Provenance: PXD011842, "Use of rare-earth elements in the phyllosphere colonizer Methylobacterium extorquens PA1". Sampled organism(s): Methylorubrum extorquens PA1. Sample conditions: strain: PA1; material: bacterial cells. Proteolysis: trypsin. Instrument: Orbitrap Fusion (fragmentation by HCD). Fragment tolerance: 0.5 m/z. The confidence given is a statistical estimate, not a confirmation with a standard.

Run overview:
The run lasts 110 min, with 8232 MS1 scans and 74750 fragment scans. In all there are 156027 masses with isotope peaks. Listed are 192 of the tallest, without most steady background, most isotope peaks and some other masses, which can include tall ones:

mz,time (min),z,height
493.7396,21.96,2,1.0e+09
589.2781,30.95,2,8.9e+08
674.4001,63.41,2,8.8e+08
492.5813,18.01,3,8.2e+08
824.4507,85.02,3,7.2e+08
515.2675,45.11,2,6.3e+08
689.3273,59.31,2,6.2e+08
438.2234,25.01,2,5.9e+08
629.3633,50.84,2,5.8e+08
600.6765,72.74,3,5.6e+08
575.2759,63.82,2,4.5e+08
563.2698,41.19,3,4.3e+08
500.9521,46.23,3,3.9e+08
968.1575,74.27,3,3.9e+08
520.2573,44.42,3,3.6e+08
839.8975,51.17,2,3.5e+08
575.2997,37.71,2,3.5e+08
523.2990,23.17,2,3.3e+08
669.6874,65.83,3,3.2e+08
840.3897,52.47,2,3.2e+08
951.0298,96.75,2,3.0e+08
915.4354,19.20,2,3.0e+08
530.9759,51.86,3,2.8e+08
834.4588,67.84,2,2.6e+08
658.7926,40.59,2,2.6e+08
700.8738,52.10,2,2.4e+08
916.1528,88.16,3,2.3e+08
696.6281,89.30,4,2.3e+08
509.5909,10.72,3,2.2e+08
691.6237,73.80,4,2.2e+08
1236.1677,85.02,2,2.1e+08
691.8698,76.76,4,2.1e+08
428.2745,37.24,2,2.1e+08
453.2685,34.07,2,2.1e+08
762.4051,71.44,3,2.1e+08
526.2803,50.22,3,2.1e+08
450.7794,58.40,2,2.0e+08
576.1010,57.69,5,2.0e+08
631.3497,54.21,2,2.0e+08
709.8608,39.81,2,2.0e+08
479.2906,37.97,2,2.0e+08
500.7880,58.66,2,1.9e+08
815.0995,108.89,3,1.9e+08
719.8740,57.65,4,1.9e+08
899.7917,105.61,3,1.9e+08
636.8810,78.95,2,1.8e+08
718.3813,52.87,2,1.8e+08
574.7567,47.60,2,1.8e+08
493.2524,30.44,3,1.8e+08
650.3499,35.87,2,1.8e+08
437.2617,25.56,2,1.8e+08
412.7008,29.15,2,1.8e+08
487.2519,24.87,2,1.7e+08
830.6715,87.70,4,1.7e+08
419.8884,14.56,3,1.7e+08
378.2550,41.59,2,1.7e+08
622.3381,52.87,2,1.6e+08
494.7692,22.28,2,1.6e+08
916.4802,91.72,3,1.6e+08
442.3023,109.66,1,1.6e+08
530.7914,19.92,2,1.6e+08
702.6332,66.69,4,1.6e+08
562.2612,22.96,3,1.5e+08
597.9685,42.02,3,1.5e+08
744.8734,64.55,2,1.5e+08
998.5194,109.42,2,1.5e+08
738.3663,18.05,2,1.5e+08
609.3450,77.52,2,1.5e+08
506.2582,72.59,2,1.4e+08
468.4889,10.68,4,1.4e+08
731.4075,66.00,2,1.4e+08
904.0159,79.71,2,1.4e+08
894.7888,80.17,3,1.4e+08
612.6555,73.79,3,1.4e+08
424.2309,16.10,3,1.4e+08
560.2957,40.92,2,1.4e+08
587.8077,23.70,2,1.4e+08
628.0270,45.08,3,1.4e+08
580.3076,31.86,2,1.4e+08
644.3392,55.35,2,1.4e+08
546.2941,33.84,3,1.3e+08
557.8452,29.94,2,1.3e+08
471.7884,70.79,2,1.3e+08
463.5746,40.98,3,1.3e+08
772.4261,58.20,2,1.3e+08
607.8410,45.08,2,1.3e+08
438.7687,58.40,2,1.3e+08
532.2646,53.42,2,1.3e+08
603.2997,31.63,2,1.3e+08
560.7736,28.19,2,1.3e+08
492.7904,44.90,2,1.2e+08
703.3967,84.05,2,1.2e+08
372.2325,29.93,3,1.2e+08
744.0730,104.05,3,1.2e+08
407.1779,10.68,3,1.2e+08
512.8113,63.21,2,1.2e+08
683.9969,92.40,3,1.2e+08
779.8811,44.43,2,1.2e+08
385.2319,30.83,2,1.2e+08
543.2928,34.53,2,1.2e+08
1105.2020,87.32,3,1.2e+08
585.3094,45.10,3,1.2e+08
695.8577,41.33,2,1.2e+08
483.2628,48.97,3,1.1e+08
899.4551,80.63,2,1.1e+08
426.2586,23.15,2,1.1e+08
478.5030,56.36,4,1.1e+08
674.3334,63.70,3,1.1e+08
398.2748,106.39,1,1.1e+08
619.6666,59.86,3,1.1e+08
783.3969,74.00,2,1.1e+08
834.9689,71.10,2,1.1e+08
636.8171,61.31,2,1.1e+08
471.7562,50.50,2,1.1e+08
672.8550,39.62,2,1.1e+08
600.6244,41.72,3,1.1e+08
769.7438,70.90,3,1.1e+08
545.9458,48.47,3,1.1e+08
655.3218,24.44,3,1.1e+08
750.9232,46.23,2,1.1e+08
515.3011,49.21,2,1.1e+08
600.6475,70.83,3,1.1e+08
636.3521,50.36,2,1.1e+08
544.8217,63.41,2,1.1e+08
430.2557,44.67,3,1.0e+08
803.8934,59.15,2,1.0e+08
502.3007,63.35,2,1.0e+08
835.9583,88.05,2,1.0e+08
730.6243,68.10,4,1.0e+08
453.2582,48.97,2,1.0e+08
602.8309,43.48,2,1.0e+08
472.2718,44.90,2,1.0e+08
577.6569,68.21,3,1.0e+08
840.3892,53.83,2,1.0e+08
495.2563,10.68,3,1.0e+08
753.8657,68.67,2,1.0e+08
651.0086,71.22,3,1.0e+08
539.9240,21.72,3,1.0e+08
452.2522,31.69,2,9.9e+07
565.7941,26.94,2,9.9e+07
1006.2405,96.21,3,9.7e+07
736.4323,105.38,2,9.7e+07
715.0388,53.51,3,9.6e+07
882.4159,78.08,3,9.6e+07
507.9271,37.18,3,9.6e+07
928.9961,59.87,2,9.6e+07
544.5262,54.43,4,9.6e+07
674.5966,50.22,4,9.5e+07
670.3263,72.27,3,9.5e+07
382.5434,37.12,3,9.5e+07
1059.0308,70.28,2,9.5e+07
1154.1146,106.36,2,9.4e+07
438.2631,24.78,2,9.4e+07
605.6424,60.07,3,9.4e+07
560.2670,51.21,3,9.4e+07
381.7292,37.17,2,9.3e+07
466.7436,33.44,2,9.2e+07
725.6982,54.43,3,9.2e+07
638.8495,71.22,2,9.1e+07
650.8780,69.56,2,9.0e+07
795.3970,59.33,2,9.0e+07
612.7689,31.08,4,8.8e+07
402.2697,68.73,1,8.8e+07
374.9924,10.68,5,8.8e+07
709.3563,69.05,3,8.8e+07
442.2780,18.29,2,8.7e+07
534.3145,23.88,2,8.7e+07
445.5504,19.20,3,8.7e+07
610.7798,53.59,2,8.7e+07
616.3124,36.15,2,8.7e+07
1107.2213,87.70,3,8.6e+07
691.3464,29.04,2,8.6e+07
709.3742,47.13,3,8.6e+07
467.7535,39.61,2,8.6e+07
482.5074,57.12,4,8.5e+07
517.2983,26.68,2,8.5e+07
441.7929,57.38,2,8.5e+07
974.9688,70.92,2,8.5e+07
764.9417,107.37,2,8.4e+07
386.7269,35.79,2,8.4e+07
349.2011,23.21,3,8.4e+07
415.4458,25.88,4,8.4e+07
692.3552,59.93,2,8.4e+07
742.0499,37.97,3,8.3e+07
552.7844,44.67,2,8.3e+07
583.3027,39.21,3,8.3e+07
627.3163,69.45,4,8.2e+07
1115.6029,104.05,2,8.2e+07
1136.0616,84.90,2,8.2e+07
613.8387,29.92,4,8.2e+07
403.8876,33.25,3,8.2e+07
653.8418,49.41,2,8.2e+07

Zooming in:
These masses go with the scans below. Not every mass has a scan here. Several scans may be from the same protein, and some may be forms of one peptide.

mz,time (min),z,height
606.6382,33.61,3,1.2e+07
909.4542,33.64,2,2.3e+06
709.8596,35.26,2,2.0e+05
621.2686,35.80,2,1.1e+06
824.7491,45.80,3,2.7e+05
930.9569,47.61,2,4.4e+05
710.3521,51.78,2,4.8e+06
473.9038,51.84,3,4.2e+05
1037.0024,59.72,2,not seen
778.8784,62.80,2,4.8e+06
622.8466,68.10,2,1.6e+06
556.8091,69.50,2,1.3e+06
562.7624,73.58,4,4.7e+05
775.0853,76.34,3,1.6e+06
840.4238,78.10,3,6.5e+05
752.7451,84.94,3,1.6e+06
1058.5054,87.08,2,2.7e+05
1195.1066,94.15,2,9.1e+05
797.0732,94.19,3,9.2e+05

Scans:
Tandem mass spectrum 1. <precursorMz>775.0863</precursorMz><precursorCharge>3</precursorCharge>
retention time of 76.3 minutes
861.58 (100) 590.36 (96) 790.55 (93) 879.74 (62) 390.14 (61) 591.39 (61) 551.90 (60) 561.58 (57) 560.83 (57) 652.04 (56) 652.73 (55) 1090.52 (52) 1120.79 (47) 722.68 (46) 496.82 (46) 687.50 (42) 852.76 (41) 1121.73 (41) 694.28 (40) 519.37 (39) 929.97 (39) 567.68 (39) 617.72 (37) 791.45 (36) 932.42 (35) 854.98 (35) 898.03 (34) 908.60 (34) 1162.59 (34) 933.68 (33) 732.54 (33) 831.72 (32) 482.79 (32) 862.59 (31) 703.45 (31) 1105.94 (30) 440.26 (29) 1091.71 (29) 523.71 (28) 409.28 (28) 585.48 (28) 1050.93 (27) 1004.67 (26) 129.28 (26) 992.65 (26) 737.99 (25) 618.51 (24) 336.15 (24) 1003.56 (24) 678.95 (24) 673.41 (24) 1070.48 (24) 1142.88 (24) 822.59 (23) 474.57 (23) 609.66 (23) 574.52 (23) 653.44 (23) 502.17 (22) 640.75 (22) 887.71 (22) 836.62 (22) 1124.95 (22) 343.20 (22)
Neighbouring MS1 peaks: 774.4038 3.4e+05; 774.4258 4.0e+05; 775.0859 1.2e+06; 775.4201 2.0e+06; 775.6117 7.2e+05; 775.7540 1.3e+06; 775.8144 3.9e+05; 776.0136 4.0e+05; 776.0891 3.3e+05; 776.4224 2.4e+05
Possible peptides:
  TGTVHVVGAGLAGLSAAASLAEAGSR (99%)
Peak assignments: 390.14 = y4 | 440.26 = b10^2+ | 496.82 = b11^2+ | 502.17 = y5-NH3 or y11^2+ | 519.37 = y5 | 560.83 = b13^2+ | 590.36 = y6 | 617.72 = b14^2+ | 694.28 = b7 | 703.45 = y7 | 722.68 = y24^3+ or y16^2+ | 790.55 = y8 | 791.45 = y8 M+1 | 822.59 = b9 | 861.58 = y9 | 862.59 = y9 M+1 | 879.74 = b10 | 932.42 = y10 | 992.65 = b11 | 1003.56 = y11 | 1090.52 = y12 | 1091.71 = y12 M+1 | 1120.79 = b13 | 1121.73 = b13 M+1

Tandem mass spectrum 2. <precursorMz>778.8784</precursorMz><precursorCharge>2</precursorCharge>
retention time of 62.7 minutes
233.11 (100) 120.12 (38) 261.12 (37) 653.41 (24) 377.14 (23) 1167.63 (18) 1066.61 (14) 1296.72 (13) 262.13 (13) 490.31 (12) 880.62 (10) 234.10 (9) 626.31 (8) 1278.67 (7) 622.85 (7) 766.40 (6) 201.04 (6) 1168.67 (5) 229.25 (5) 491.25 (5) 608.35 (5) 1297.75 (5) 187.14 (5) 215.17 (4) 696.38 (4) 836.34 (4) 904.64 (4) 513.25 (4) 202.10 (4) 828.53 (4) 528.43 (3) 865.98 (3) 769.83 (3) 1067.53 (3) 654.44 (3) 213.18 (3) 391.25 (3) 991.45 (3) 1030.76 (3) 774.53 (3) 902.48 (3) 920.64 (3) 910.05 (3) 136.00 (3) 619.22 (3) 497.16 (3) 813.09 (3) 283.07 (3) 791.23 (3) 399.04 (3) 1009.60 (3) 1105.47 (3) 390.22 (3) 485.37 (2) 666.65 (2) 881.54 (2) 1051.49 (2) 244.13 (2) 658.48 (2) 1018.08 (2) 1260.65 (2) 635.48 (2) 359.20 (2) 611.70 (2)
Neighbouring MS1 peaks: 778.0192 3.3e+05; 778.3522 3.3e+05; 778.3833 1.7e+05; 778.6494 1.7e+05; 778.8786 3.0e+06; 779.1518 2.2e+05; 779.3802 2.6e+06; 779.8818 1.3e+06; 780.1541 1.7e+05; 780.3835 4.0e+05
Possible peptides:
  FLETGENLYIDDK (99%)
Peak assignments: 136.00 = imm. Y | 233.11 = a2 | 261.12 = b2 | 359.20 = y3-H2O | 377.14 = y3 | 390.22 = b3 | 490.31 = y4 | 635.48 = y5-H2O | 653.41 = y5 | 654.44 = y5 M+1 | 766.40 = y6 | 774.53 = b7-NH3 | 791.23 = b7 | 880.62 = y7 | 881.54 = y7 M+1 | 904.64 = b8 | 991.45 = y8-H2O | 1009.60 = y8 | 1066.61 = y9 | 1167.63 = y10 | 1168.67 = y10 M+1 | 1296.72 = y11 | 1297.75 = y11 M+1

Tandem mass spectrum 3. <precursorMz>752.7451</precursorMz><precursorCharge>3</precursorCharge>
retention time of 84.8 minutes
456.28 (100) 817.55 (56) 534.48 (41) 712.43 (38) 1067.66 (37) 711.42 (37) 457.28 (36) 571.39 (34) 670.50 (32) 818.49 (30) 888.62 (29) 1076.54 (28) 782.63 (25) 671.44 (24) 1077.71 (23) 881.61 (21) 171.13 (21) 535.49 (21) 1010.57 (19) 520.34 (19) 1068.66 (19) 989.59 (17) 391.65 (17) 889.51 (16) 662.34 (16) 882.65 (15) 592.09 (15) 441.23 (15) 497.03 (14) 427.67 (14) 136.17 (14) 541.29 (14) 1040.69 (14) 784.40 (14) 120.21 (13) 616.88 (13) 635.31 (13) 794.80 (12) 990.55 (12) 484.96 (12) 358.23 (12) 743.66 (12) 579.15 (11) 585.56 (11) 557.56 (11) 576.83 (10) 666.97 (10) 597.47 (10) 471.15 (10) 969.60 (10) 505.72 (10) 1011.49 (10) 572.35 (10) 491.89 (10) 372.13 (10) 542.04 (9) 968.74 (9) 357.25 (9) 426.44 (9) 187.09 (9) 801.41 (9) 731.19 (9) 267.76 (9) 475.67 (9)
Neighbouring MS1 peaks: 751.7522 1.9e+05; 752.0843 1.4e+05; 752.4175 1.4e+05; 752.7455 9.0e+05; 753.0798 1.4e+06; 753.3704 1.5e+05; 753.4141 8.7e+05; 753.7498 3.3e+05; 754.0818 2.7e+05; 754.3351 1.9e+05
Possible peptides:
  AC[+57.0215]RPLIAVEGLSTAFVDPALR (99%)
Peak assignments: 120.21 = imm. F | 456.28 = y4 | 457.28 = y4 M+1 | 534.48 = b10^2+ | 571.39 = y5 | 572.35 = y5 M+1 | 670.50 = y6 | 711.42 = b6 | 782.63 = b7 | 817.55 = y7 | 818.49 = y7 M+1 | 881.61 = b8 | 882.65 = b8 M+1 | 888.62 = y8 | 889.51 = y8 M+1 | 989.59 = y9 | 990.55 = y9 M+1 | 1010.57 = b9 | 1011.49 = b9 M+1 | 1067.66 = b10 | 1068.66 = b10 M+1

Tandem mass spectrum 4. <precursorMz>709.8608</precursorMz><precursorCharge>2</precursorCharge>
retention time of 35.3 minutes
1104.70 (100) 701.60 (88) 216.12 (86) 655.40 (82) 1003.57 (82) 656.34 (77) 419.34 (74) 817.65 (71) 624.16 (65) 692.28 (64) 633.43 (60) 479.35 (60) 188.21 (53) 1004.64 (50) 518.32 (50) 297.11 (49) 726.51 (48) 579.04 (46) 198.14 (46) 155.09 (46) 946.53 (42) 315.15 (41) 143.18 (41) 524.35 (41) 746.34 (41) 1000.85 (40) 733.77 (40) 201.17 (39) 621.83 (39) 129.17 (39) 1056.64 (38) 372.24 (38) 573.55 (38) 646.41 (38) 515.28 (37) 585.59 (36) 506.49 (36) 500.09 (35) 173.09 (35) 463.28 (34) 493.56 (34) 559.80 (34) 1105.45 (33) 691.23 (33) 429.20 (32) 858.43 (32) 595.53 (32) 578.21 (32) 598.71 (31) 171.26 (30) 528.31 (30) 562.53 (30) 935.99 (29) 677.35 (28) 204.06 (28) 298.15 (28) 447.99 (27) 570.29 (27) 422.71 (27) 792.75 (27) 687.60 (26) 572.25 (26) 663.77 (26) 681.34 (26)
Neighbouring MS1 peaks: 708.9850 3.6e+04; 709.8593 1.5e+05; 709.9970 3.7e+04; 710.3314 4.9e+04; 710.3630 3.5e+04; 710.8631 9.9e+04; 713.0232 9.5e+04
Possible peptides:
  NTVTGEALDVSQGK (99%)
Peak assignments: 129.17 = y1-H2O | 188.21 = a2 | 198.14 = b2-H2O | 204.06 = y2 | 216.12 = b2 | 315.15 = b3 | 419.34 = y4 | 518.32 = y5 | 633.43 = y6 | 746.34 = y7 | 817.65 = y8 | 946.53 = y9 | 1003.57 = y10 | 1004.64 = y10 M+1 | 1104.70 = y11

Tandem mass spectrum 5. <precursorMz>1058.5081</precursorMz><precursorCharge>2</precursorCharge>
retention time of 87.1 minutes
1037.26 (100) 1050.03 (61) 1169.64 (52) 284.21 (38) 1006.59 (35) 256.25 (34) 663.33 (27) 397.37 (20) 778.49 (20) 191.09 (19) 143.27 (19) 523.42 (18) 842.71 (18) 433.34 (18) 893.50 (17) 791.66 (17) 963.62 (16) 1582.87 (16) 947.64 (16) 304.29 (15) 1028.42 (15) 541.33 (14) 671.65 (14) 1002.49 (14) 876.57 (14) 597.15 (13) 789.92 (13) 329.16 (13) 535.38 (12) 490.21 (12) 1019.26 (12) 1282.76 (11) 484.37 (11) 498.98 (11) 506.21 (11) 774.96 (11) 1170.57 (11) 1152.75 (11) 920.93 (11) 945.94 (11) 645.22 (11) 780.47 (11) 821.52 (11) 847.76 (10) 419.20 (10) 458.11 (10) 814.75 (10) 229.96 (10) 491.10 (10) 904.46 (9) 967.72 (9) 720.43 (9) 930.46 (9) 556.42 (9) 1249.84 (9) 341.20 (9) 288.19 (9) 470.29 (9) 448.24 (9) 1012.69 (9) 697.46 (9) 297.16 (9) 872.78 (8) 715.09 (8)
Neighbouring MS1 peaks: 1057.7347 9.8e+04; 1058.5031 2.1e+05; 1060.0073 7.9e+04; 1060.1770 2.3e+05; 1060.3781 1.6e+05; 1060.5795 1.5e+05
Possible peptides:
  [+43.0058]-FLETGENLYIDDKSC[+57.0215]LR (85%)
Peak assignments: 191.09 = b1 | 288.19 = y2 | 304.29 = b2 | 433.34 = b3 | 448.24 = y3 | 535.38 = y4 | 663.33 = y5 | 720.43 = b6 | 778.49 = y6 | 842.71 = y14^2+ | 876.57 = y7-NH3 | 893.50 = y7 | 930.46 = b8-NH3 | 947.64 = b8 | 963.62 = y16^2+ | 1006.59 = y8 | 1169.64 = y9 | 1170.57 = y9 M+1 | 1282.76 = y10 | 1582.87 = y13

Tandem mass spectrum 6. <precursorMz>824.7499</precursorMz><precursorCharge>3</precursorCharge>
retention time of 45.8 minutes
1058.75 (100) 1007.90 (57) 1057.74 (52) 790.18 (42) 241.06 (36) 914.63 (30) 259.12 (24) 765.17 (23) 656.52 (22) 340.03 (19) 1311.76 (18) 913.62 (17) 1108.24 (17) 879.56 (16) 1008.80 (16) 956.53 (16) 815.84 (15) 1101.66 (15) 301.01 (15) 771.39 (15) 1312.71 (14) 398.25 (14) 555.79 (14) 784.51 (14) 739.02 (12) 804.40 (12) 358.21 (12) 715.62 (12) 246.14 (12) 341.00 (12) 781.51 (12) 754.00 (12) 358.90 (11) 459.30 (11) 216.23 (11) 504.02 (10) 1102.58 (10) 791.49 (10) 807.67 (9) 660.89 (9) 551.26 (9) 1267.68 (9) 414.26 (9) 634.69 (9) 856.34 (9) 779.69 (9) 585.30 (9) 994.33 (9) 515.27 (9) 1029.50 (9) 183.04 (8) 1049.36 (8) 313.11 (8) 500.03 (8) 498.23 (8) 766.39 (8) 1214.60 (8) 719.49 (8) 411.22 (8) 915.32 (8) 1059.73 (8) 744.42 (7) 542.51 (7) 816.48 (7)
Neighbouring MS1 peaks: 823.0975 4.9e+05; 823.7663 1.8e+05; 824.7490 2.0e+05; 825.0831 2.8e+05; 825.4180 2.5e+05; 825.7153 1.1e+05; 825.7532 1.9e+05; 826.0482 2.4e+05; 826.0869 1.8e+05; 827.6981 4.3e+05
Possible peptides:
  [+43.0058]-NTVTGEALDVSQGKEGGRDTPAVK (85%)
Peak assignments: 241.06 = b2-H2O | 246.14 = y2 | 259.12 = b2 | 358.21 = b3 | 414.26 = y4 | 459.30 = b4 | 498.23 = b5-H2O or y5-NH3 | 515.27 = y5 | 715.62 = y14^2+ | 719.49 = b21^3+ | 739.02 = y22^3+ | 765.17 = y15^2+ | 815.84 = b16^2+ | 914.63 = y18^2+ | 1007.90 = y20^2+ | 1029.50 = y10 | 1057.74 = y21^2+ | 1214.60 = y12

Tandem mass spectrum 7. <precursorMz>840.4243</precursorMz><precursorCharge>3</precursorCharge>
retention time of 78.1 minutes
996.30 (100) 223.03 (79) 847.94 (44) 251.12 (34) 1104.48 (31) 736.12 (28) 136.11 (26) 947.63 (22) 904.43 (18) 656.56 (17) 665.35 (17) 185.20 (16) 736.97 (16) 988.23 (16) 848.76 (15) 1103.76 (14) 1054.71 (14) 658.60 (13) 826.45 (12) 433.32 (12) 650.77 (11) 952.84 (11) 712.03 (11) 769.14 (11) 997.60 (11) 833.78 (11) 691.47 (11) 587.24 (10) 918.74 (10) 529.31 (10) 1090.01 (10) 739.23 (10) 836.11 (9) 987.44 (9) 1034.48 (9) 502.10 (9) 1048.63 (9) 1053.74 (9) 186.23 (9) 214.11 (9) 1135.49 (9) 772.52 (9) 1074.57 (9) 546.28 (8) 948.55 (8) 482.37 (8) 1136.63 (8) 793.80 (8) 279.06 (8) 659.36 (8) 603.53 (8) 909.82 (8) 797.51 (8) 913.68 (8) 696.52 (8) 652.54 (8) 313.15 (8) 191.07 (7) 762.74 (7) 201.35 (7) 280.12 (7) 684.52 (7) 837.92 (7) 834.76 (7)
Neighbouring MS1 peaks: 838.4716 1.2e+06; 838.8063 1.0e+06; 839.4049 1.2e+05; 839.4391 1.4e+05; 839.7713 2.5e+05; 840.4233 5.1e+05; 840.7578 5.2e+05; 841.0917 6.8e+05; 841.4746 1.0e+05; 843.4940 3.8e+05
Possible peptides:
  SYYDPSLGLTIDNGNHLLLSGNR (99%)
Peak assignments: 136.11 = imm. Y | 223.03 = a2 | 251.12 = b2 | 433.32 = y4 | 529.31 = b4 or y5-NH3 | 546.28 = y5 | 712.03 = y13^2+ | 762.74 = y14^2+ | 772.52 = y7 | 826.45 = b7 | 847.94 = y16^2+ | 904.43 = y17^2+ | 947.63 = y18^2+ | 996.30 = y19^2+ | 1053.74 = y20^2+ | 1135.49 = y21^2+

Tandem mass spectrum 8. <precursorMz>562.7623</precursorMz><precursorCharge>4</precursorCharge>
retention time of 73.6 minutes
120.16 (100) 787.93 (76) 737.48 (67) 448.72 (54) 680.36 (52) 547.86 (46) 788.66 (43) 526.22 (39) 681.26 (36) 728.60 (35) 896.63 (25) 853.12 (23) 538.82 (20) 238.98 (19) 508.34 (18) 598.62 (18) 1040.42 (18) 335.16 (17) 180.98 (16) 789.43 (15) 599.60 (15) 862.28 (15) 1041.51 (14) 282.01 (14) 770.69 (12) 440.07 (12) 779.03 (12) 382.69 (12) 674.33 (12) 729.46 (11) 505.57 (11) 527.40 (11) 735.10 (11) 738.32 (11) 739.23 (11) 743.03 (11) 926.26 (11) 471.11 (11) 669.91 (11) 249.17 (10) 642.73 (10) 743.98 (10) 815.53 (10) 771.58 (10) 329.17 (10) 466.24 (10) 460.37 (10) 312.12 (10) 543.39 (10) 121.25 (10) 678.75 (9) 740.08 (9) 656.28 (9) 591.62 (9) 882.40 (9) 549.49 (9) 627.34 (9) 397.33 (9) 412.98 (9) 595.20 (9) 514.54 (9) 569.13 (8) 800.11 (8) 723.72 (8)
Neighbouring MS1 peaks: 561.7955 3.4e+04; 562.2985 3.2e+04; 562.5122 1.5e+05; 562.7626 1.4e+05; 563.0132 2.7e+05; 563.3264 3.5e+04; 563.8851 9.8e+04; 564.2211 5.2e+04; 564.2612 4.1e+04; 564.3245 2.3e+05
Possible peptides: not identified

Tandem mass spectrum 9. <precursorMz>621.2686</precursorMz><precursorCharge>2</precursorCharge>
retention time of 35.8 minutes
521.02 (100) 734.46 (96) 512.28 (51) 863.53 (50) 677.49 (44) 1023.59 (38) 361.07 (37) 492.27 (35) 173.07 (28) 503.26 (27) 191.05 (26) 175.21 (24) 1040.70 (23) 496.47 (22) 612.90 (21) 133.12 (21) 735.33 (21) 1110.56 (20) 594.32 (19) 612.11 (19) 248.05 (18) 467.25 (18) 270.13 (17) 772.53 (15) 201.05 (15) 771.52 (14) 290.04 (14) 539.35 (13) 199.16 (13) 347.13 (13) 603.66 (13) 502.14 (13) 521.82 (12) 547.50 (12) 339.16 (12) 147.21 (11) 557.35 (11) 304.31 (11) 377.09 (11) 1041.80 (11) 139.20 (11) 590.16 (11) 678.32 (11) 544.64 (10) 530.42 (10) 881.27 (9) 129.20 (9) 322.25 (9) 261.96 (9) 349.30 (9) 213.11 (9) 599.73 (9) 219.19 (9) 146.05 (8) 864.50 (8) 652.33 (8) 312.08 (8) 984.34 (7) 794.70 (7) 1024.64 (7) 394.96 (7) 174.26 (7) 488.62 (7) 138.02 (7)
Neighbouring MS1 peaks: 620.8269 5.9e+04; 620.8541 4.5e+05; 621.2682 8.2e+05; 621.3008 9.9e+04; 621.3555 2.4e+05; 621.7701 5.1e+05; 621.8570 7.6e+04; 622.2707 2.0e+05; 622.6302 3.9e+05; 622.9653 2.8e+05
Possible peptides:
  MSC[+57.0215]EGPLYER (99%)
Peak assignments: 175.21 = y1 | 201.05 = b2-H2O | 219.19 = b2 | 304.31 = y2 | 361.07 = b3-H2O | 467.25 = y3 | 512.28 = y8^2+ | 677.49 = y5 | 678.32 = y5 M+1 | 734.46 = y6 | 735.33 = y6 M+1 | 863.53 = y7 | 864.50 = y7 M+1 | 1023.59 = y8 | 1024.64 = y8 M+1 | 1110.56 = y9

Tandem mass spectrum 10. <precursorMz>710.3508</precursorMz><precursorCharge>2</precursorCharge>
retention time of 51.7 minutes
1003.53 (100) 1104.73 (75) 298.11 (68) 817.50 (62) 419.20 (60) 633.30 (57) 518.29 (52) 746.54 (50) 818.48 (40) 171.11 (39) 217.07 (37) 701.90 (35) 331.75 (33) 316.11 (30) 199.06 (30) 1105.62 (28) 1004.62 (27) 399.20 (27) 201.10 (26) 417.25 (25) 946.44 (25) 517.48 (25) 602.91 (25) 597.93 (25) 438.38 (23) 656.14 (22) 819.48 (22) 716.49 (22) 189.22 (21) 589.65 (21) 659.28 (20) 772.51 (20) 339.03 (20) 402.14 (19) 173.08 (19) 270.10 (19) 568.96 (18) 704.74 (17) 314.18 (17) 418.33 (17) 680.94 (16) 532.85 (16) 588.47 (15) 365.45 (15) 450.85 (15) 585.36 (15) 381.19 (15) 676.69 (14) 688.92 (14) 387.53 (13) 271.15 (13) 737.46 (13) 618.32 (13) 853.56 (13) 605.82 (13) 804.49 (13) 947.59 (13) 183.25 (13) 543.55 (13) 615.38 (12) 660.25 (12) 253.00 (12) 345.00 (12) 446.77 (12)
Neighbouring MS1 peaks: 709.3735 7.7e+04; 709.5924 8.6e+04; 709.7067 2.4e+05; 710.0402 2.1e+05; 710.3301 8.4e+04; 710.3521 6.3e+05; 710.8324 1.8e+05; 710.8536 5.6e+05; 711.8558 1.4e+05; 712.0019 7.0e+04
Against scan 4, this peptide measures about 0.98 Da heavier. Recurring here: scan 4's y4, y5, y6, y7, y8, y9, y10 and y11.
Possible peptides:
  N[+0.9840]TVTGEALDVSQGK (99%)
Peak assignments: 199.06 = b2-H2O | 217.07 = b2 | 298.11 = b3-H2O | 314.18 = y3-H2O | 316.11 = b3 | 399.20 = b4-H2O | 402.14 = y4-NH3 | 417.25 = b4 | 419.20 = y4 | 518.29 = y5 | 633.30 = y6 | 746.54 = y7 | 817.50 = y8 | 818.48 = y8 M+1 | 946.44 = y9 | 947.59 = y9 M+1 | 1003.53 = y10 | 1004.62 = y10 M+1 | 1104.73 = y11 | 1105.62 = y11 M+1

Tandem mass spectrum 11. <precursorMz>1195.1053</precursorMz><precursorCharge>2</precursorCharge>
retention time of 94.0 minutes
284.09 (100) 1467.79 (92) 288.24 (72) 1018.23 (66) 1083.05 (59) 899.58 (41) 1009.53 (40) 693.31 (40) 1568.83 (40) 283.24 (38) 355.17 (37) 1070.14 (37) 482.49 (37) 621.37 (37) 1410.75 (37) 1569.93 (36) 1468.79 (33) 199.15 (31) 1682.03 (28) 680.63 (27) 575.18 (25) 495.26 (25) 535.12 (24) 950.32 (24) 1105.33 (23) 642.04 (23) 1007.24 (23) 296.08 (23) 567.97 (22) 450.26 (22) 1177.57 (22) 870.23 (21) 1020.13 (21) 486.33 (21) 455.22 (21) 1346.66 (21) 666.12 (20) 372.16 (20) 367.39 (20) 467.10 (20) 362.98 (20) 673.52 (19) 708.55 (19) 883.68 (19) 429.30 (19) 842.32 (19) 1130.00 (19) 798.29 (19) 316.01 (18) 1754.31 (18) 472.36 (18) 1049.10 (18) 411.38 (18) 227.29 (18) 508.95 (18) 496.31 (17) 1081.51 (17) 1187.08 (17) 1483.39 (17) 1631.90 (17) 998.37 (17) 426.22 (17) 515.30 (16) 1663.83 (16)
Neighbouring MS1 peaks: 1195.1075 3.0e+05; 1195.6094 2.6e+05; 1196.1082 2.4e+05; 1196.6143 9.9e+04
Possible peptides:
  LIGAPANALTGPDEAVYDFADIR (99%)
Peak assignments: 199.15 = a2 | 227.29 = b2 | 284.09 = b3 | 288.24 = y2 | 355.17 = b4 | 621.37 = y5 | 708.55 = b8 | 899.58 = y7 | 1018.23 = y19^2+ | 1410.75 = y12 | 1467.79 = y13 | 1468.79 = y13 M+1 | 1568.83 = y14 | 1569.93 = y14 M+1 | 1663.83 = y15-H2O | 1682.03 = y15

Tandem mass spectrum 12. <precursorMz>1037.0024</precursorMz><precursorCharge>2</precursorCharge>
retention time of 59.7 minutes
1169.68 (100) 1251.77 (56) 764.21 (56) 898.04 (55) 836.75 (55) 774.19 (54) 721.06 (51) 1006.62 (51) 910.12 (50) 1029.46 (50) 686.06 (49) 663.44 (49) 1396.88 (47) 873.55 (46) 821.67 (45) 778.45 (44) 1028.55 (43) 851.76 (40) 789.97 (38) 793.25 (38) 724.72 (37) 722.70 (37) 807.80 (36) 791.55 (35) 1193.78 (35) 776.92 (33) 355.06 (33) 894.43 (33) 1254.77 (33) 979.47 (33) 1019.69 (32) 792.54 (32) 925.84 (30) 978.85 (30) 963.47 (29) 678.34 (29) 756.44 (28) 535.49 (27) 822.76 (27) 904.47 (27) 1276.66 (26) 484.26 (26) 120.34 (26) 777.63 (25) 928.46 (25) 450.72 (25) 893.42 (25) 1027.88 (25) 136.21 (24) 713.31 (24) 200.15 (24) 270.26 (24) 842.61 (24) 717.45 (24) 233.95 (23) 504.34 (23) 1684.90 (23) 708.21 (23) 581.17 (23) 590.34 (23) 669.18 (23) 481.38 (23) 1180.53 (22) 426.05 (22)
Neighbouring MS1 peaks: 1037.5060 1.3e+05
Against scan 5, this peptide measures about 43.01 Da lighter. Recurring here: that scan's y4, y5, y6, y7, y8, y9, y14^2+ and y16^2+. Shifted by that mass: scan 5's b8 to 904.47.
Possible peptides:
  FLETGENLYIDDKSC[+57.0215]LR (99%)
Peak assignments: 136.21 = imm. Y | 270.26 = y2-H2O | 535.49 = y4 | 663.44 = y5 | 778.45 = y6 | 791.55 = b7 | 842.61 = y14^2+ | 893.42 = y7 | 904.47 = b8 | 963.47 = y16^2+ | 1006.62 = y8 | 1027.88 = prec-H2O^2+ | 1169.68 = y9 | 1396.88 = y11

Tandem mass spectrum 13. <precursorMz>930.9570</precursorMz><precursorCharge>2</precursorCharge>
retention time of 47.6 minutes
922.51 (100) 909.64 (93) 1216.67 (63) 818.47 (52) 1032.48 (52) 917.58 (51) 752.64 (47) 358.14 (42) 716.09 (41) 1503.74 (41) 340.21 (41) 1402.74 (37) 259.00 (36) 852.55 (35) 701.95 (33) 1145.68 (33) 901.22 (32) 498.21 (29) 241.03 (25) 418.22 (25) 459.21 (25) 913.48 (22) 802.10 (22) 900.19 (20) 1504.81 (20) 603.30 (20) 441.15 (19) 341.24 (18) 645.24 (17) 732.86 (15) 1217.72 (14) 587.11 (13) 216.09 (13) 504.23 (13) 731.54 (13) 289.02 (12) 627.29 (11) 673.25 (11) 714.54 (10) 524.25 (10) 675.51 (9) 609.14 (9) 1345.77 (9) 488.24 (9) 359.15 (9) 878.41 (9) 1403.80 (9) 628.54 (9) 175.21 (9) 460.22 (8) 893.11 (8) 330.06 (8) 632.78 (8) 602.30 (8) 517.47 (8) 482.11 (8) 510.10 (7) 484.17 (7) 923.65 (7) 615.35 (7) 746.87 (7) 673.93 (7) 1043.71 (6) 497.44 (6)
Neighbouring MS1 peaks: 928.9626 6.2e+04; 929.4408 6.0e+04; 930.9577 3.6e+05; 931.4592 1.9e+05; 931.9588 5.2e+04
Against scan 6, the neutral mass is about 611.33 Da lighter. Shared peaks include scan 6's b2, b3 and b4. Moved by the same mass, divided by the ion's charge: scan 6's y10 to 418.22 (y4 here), y12 to 603.30 (y6 here), y18^2+ to 609.14 (y12^2+ here), y20^2+ to 701.95 (y14^2+ here).
Possible peptides:
  [+43.0058]-NTVTGEALDVSQGKEGGR (90%)
Peak assignments: 175.21 = y1 | 241.03 = b2-H2O | 259.00 = b2 | 289.02 = y3 | 330.06 = a3 | 340.21 = b3-H2O | 358.14 = b3 | 359.15 = b3 M+1 | 418.22 = y4 | 441.15 = b4-H2O | 459.21 = b4 | 460.22 = b4 M+1 | 488.24 = a5 | 498.21 = b5-H2O | 603.30 = y6 | 609.14 = y12^2+ | 627.29 = b6-H2O | 645.24 = b6 | 673.25 = y13^2+ | 701.95 = y14^2+ | 731.54 = y7 | 752.64 = y15^2+ | 802.10 = y16^2+ | 818.47 = y8 | 852.55 = y17^2+ | 917.58 = y9 | 1032.48 = y10 | 1145.68 = y11 | 1216.67 = y12 | 1217.72 = y12 M+1 | 1345.77 = y13 | 1402.74 = y14 | 1403.80 = y14 M+1 | 1503.74 = y15 | 1504.81 = y15 M+1

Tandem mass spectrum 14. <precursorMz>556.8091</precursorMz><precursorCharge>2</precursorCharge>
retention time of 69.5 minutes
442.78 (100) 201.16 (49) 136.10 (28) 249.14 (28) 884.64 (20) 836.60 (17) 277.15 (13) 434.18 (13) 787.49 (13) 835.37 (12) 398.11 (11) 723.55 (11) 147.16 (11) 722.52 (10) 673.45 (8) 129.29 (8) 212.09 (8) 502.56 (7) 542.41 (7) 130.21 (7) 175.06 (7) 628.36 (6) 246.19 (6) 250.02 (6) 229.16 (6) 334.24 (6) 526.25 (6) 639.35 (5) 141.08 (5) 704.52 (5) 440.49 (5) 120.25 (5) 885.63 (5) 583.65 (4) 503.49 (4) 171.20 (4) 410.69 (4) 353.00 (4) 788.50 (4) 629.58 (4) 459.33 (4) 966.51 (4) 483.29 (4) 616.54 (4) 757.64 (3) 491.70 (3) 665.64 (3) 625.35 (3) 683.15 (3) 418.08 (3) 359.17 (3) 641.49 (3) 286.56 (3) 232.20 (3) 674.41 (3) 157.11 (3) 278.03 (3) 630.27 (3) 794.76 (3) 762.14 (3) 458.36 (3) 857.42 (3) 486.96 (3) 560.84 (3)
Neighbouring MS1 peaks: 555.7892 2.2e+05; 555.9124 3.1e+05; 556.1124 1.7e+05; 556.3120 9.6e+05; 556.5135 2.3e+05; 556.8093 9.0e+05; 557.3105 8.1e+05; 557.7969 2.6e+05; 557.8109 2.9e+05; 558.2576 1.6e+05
Possible peptides:
  DLPNWQIVK (99%)
Peak assignments: 147.16 = y1 | 201.16 = a2 | 246.19 = y2 | 442.78 = y7^2+ | 673.45 = y5 | 674.41 = y5 M+1 | 787.49 = y6 | 788.50 = y6 M+1 | 884.64 = y7 | 885.63 = y7 M+1 | 966.51 = b8

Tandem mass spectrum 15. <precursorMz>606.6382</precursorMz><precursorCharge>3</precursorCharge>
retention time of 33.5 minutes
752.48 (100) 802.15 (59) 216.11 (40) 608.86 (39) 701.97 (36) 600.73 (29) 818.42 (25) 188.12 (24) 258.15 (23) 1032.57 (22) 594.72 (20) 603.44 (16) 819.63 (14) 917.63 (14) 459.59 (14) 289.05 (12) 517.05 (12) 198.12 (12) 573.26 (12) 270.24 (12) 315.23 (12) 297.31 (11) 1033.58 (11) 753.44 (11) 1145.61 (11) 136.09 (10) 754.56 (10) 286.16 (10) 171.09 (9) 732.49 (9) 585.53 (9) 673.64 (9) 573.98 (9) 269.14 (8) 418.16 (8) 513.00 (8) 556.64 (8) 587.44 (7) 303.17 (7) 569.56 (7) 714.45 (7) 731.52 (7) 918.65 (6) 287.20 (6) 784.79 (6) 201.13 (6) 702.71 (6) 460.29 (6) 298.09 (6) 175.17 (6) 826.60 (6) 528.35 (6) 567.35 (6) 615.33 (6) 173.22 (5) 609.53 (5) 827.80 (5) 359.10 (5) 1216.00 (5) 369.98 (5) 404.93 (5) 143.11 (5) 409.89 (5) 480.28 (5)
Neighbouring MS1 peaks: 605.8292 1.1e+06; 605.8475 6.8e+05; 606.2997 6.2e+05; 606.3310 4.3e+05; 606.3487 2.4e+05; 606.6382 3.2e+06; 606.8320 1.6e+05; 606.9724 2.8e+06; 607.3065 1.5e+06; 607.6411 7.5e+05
Against scan 13, this peptide measures about 43.01 Da lighter. The peaks in common include scan 13's y8, y9, y10, y11, y13^2+, y14^2+, y15^2+ and y16^2+. Moved by the same mass: scan 13's b2 to 216.11, b3 to 315.23.
Possible peptides:
  NTVTGEALDVSQGKEGGR (99%)
Peak assignments: 175.17 = y1 | 188.12 = a2 | 198.12 = b2-H2O | 216.11 = b2 | 289.05 = y3 | 315.23 = b3 | 409.89 = y8^2+ | 418.16 = y4 | 459.59 = y9^2+ | 517.05 = y10^2+ | 528.35 = y5-H2O | 573.26 = y11^2+ | 600.73 = prec-H2O^3+ | 603.44 = y6 | 673.64 = y13^2+ | 701.97 = y14^2+ | 714.45 = y7-NH3 | 731.52 = y7 | 752.48 = y15^2+ | 802.15 = y16^2+ | 818.42 = y8 | 917.63 = y9 | 918.65 = y9 M+1 | 1032.57 = y10 | 1033.58 = y10 M+1 | 1145.61 = y11

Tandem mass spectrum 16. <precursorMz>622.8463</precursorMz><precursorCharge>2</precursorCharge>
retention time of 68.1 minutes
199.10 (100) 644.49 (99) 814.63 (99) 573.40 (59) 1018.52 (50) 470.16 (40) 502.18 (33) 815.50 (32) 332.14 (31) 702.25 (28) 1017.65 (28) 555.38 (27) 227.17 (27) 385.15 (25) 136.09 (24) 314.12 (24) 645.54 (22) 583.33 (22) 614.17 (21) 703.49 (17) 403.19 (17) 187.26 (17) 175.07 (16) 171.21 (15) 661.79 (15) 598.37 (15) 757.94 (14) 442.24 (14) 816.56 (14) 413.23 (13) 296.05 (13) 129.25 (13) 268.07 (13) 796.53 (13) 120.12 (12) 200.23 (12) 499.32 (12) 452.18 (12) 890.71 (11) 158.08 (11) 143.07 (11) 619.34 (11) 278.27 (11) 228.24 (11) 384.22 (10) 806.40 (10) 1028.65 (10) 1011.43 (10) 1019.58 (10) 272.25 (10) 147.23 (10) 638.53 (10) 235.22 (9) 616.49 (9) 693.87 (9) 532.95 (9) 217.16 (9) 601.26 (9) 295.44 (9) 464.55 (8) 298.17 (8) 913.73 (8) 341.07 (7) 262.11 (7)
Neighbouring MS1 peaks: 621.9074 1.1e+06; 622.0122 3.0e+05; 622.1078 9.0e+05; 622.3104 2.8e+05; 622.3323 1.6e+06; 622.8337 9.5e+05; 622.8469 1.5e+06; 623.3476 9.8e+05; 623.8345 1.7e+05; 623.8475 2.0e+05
Possible peptides:
  ESDVGLAATILR (99%)
Peak assignments: 158.08 = y1-NH3 | 175.07 = y1 | 199.10 = b2-H2O | 217.16 = b2 | 314.12 = b3-H2O | 332.14 = b3 | 384.22 = y3-NH3 | 403.19 = a4 | 413.23 = b4-H2O | 470.16 = b5-H2O | 502.18 = y4 | 555.38 = y5-H2O | 573.40 = y5 | 583.33 = b6-H2O | 601.26 = b6 | 614.17 = prec-H2O^2+ | 644.49 = y6 | 645.54 = y6 M+1 | 796.53 = y8-H2O | 814.63 = y8 | 815.50 = y8 M+1 | 913.73 = y9 | 1028.65 = y10

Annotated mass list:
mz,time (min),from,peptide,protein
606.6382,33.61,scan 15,NTVTGEALDVSQGKEGGR,mxaG
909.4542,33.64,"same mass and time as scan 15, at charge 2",NTVTGEALDVSQGKEGGR,mxaG
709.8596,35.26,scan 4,NTVTGEALDVSQGK,mxaG
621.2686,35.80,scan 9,MSC[+57.0215]EGPLYER,hpnE
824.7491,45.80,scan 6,[+43.0058]-NTVTGEALDVSQGKEGGRDTPAVK,mxaG
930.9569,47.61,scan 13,[+43.0058]-NTVTGEALDVSQGKEGGR,mxaG
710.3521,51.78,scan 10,N[+0.9840]TVTGEALDVSQGK,mxaG
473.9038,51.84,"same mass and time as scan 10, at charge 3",N[+0.9840]TVTGEALDVSQGK,mxaG
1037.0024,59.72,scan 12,FLETGENLYIDDKSC[+57.0215]LR,mxaG
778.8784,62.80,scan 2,FLETGENLYIDDK,mxaG
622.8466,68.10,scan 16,ESDVGLAATILR,hpnE
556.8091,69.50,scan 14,DLPNWQIVK,hpnE
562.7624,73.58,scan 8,unlabelled,-
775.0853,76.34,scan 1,TGTVHVVGAGLAGLSAAASLAEAGSR,hpnE
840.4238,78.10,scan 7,SYYDPSLGLTIDNGNHLLLSGNR,hpnE
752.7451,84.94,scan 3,AC[+57.0215]RPLIAVEGLSTAFVDPALR,hpnE
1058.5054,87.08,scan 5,[+43.0058]-FLETGENLYIDDKSC[+57.0215]LR,mxaG
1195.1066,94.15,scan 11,LIGAPANALTGPDEAVYDFADIR,hpnE
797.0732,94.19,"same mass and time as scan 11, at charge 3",LIGAPANALTGPDEAVYDFADIR,hpnE

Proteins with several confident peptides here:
- Scans 1, 3, 7, 9, 11, 14 and 16: 7 peptides of Hydroxysqualene dehydroxylase HpnE (hpnE, A0AAX3WMP7, Methylorubrum extorquens). These scans cover residues 2-27, 43-65, 73-95, 153-162, 178-189, 198-218 and 355-363 of its 433 residues.
- Scans 2, 4, 5, 6, 10, 12, 13 and 15: 5 peptides of Cytochrome c-L (mxaG, A0A2N9AKP1, Methylorubrum extorquens). These scans cover residues 47-70 and 72-88 of its 205 residues.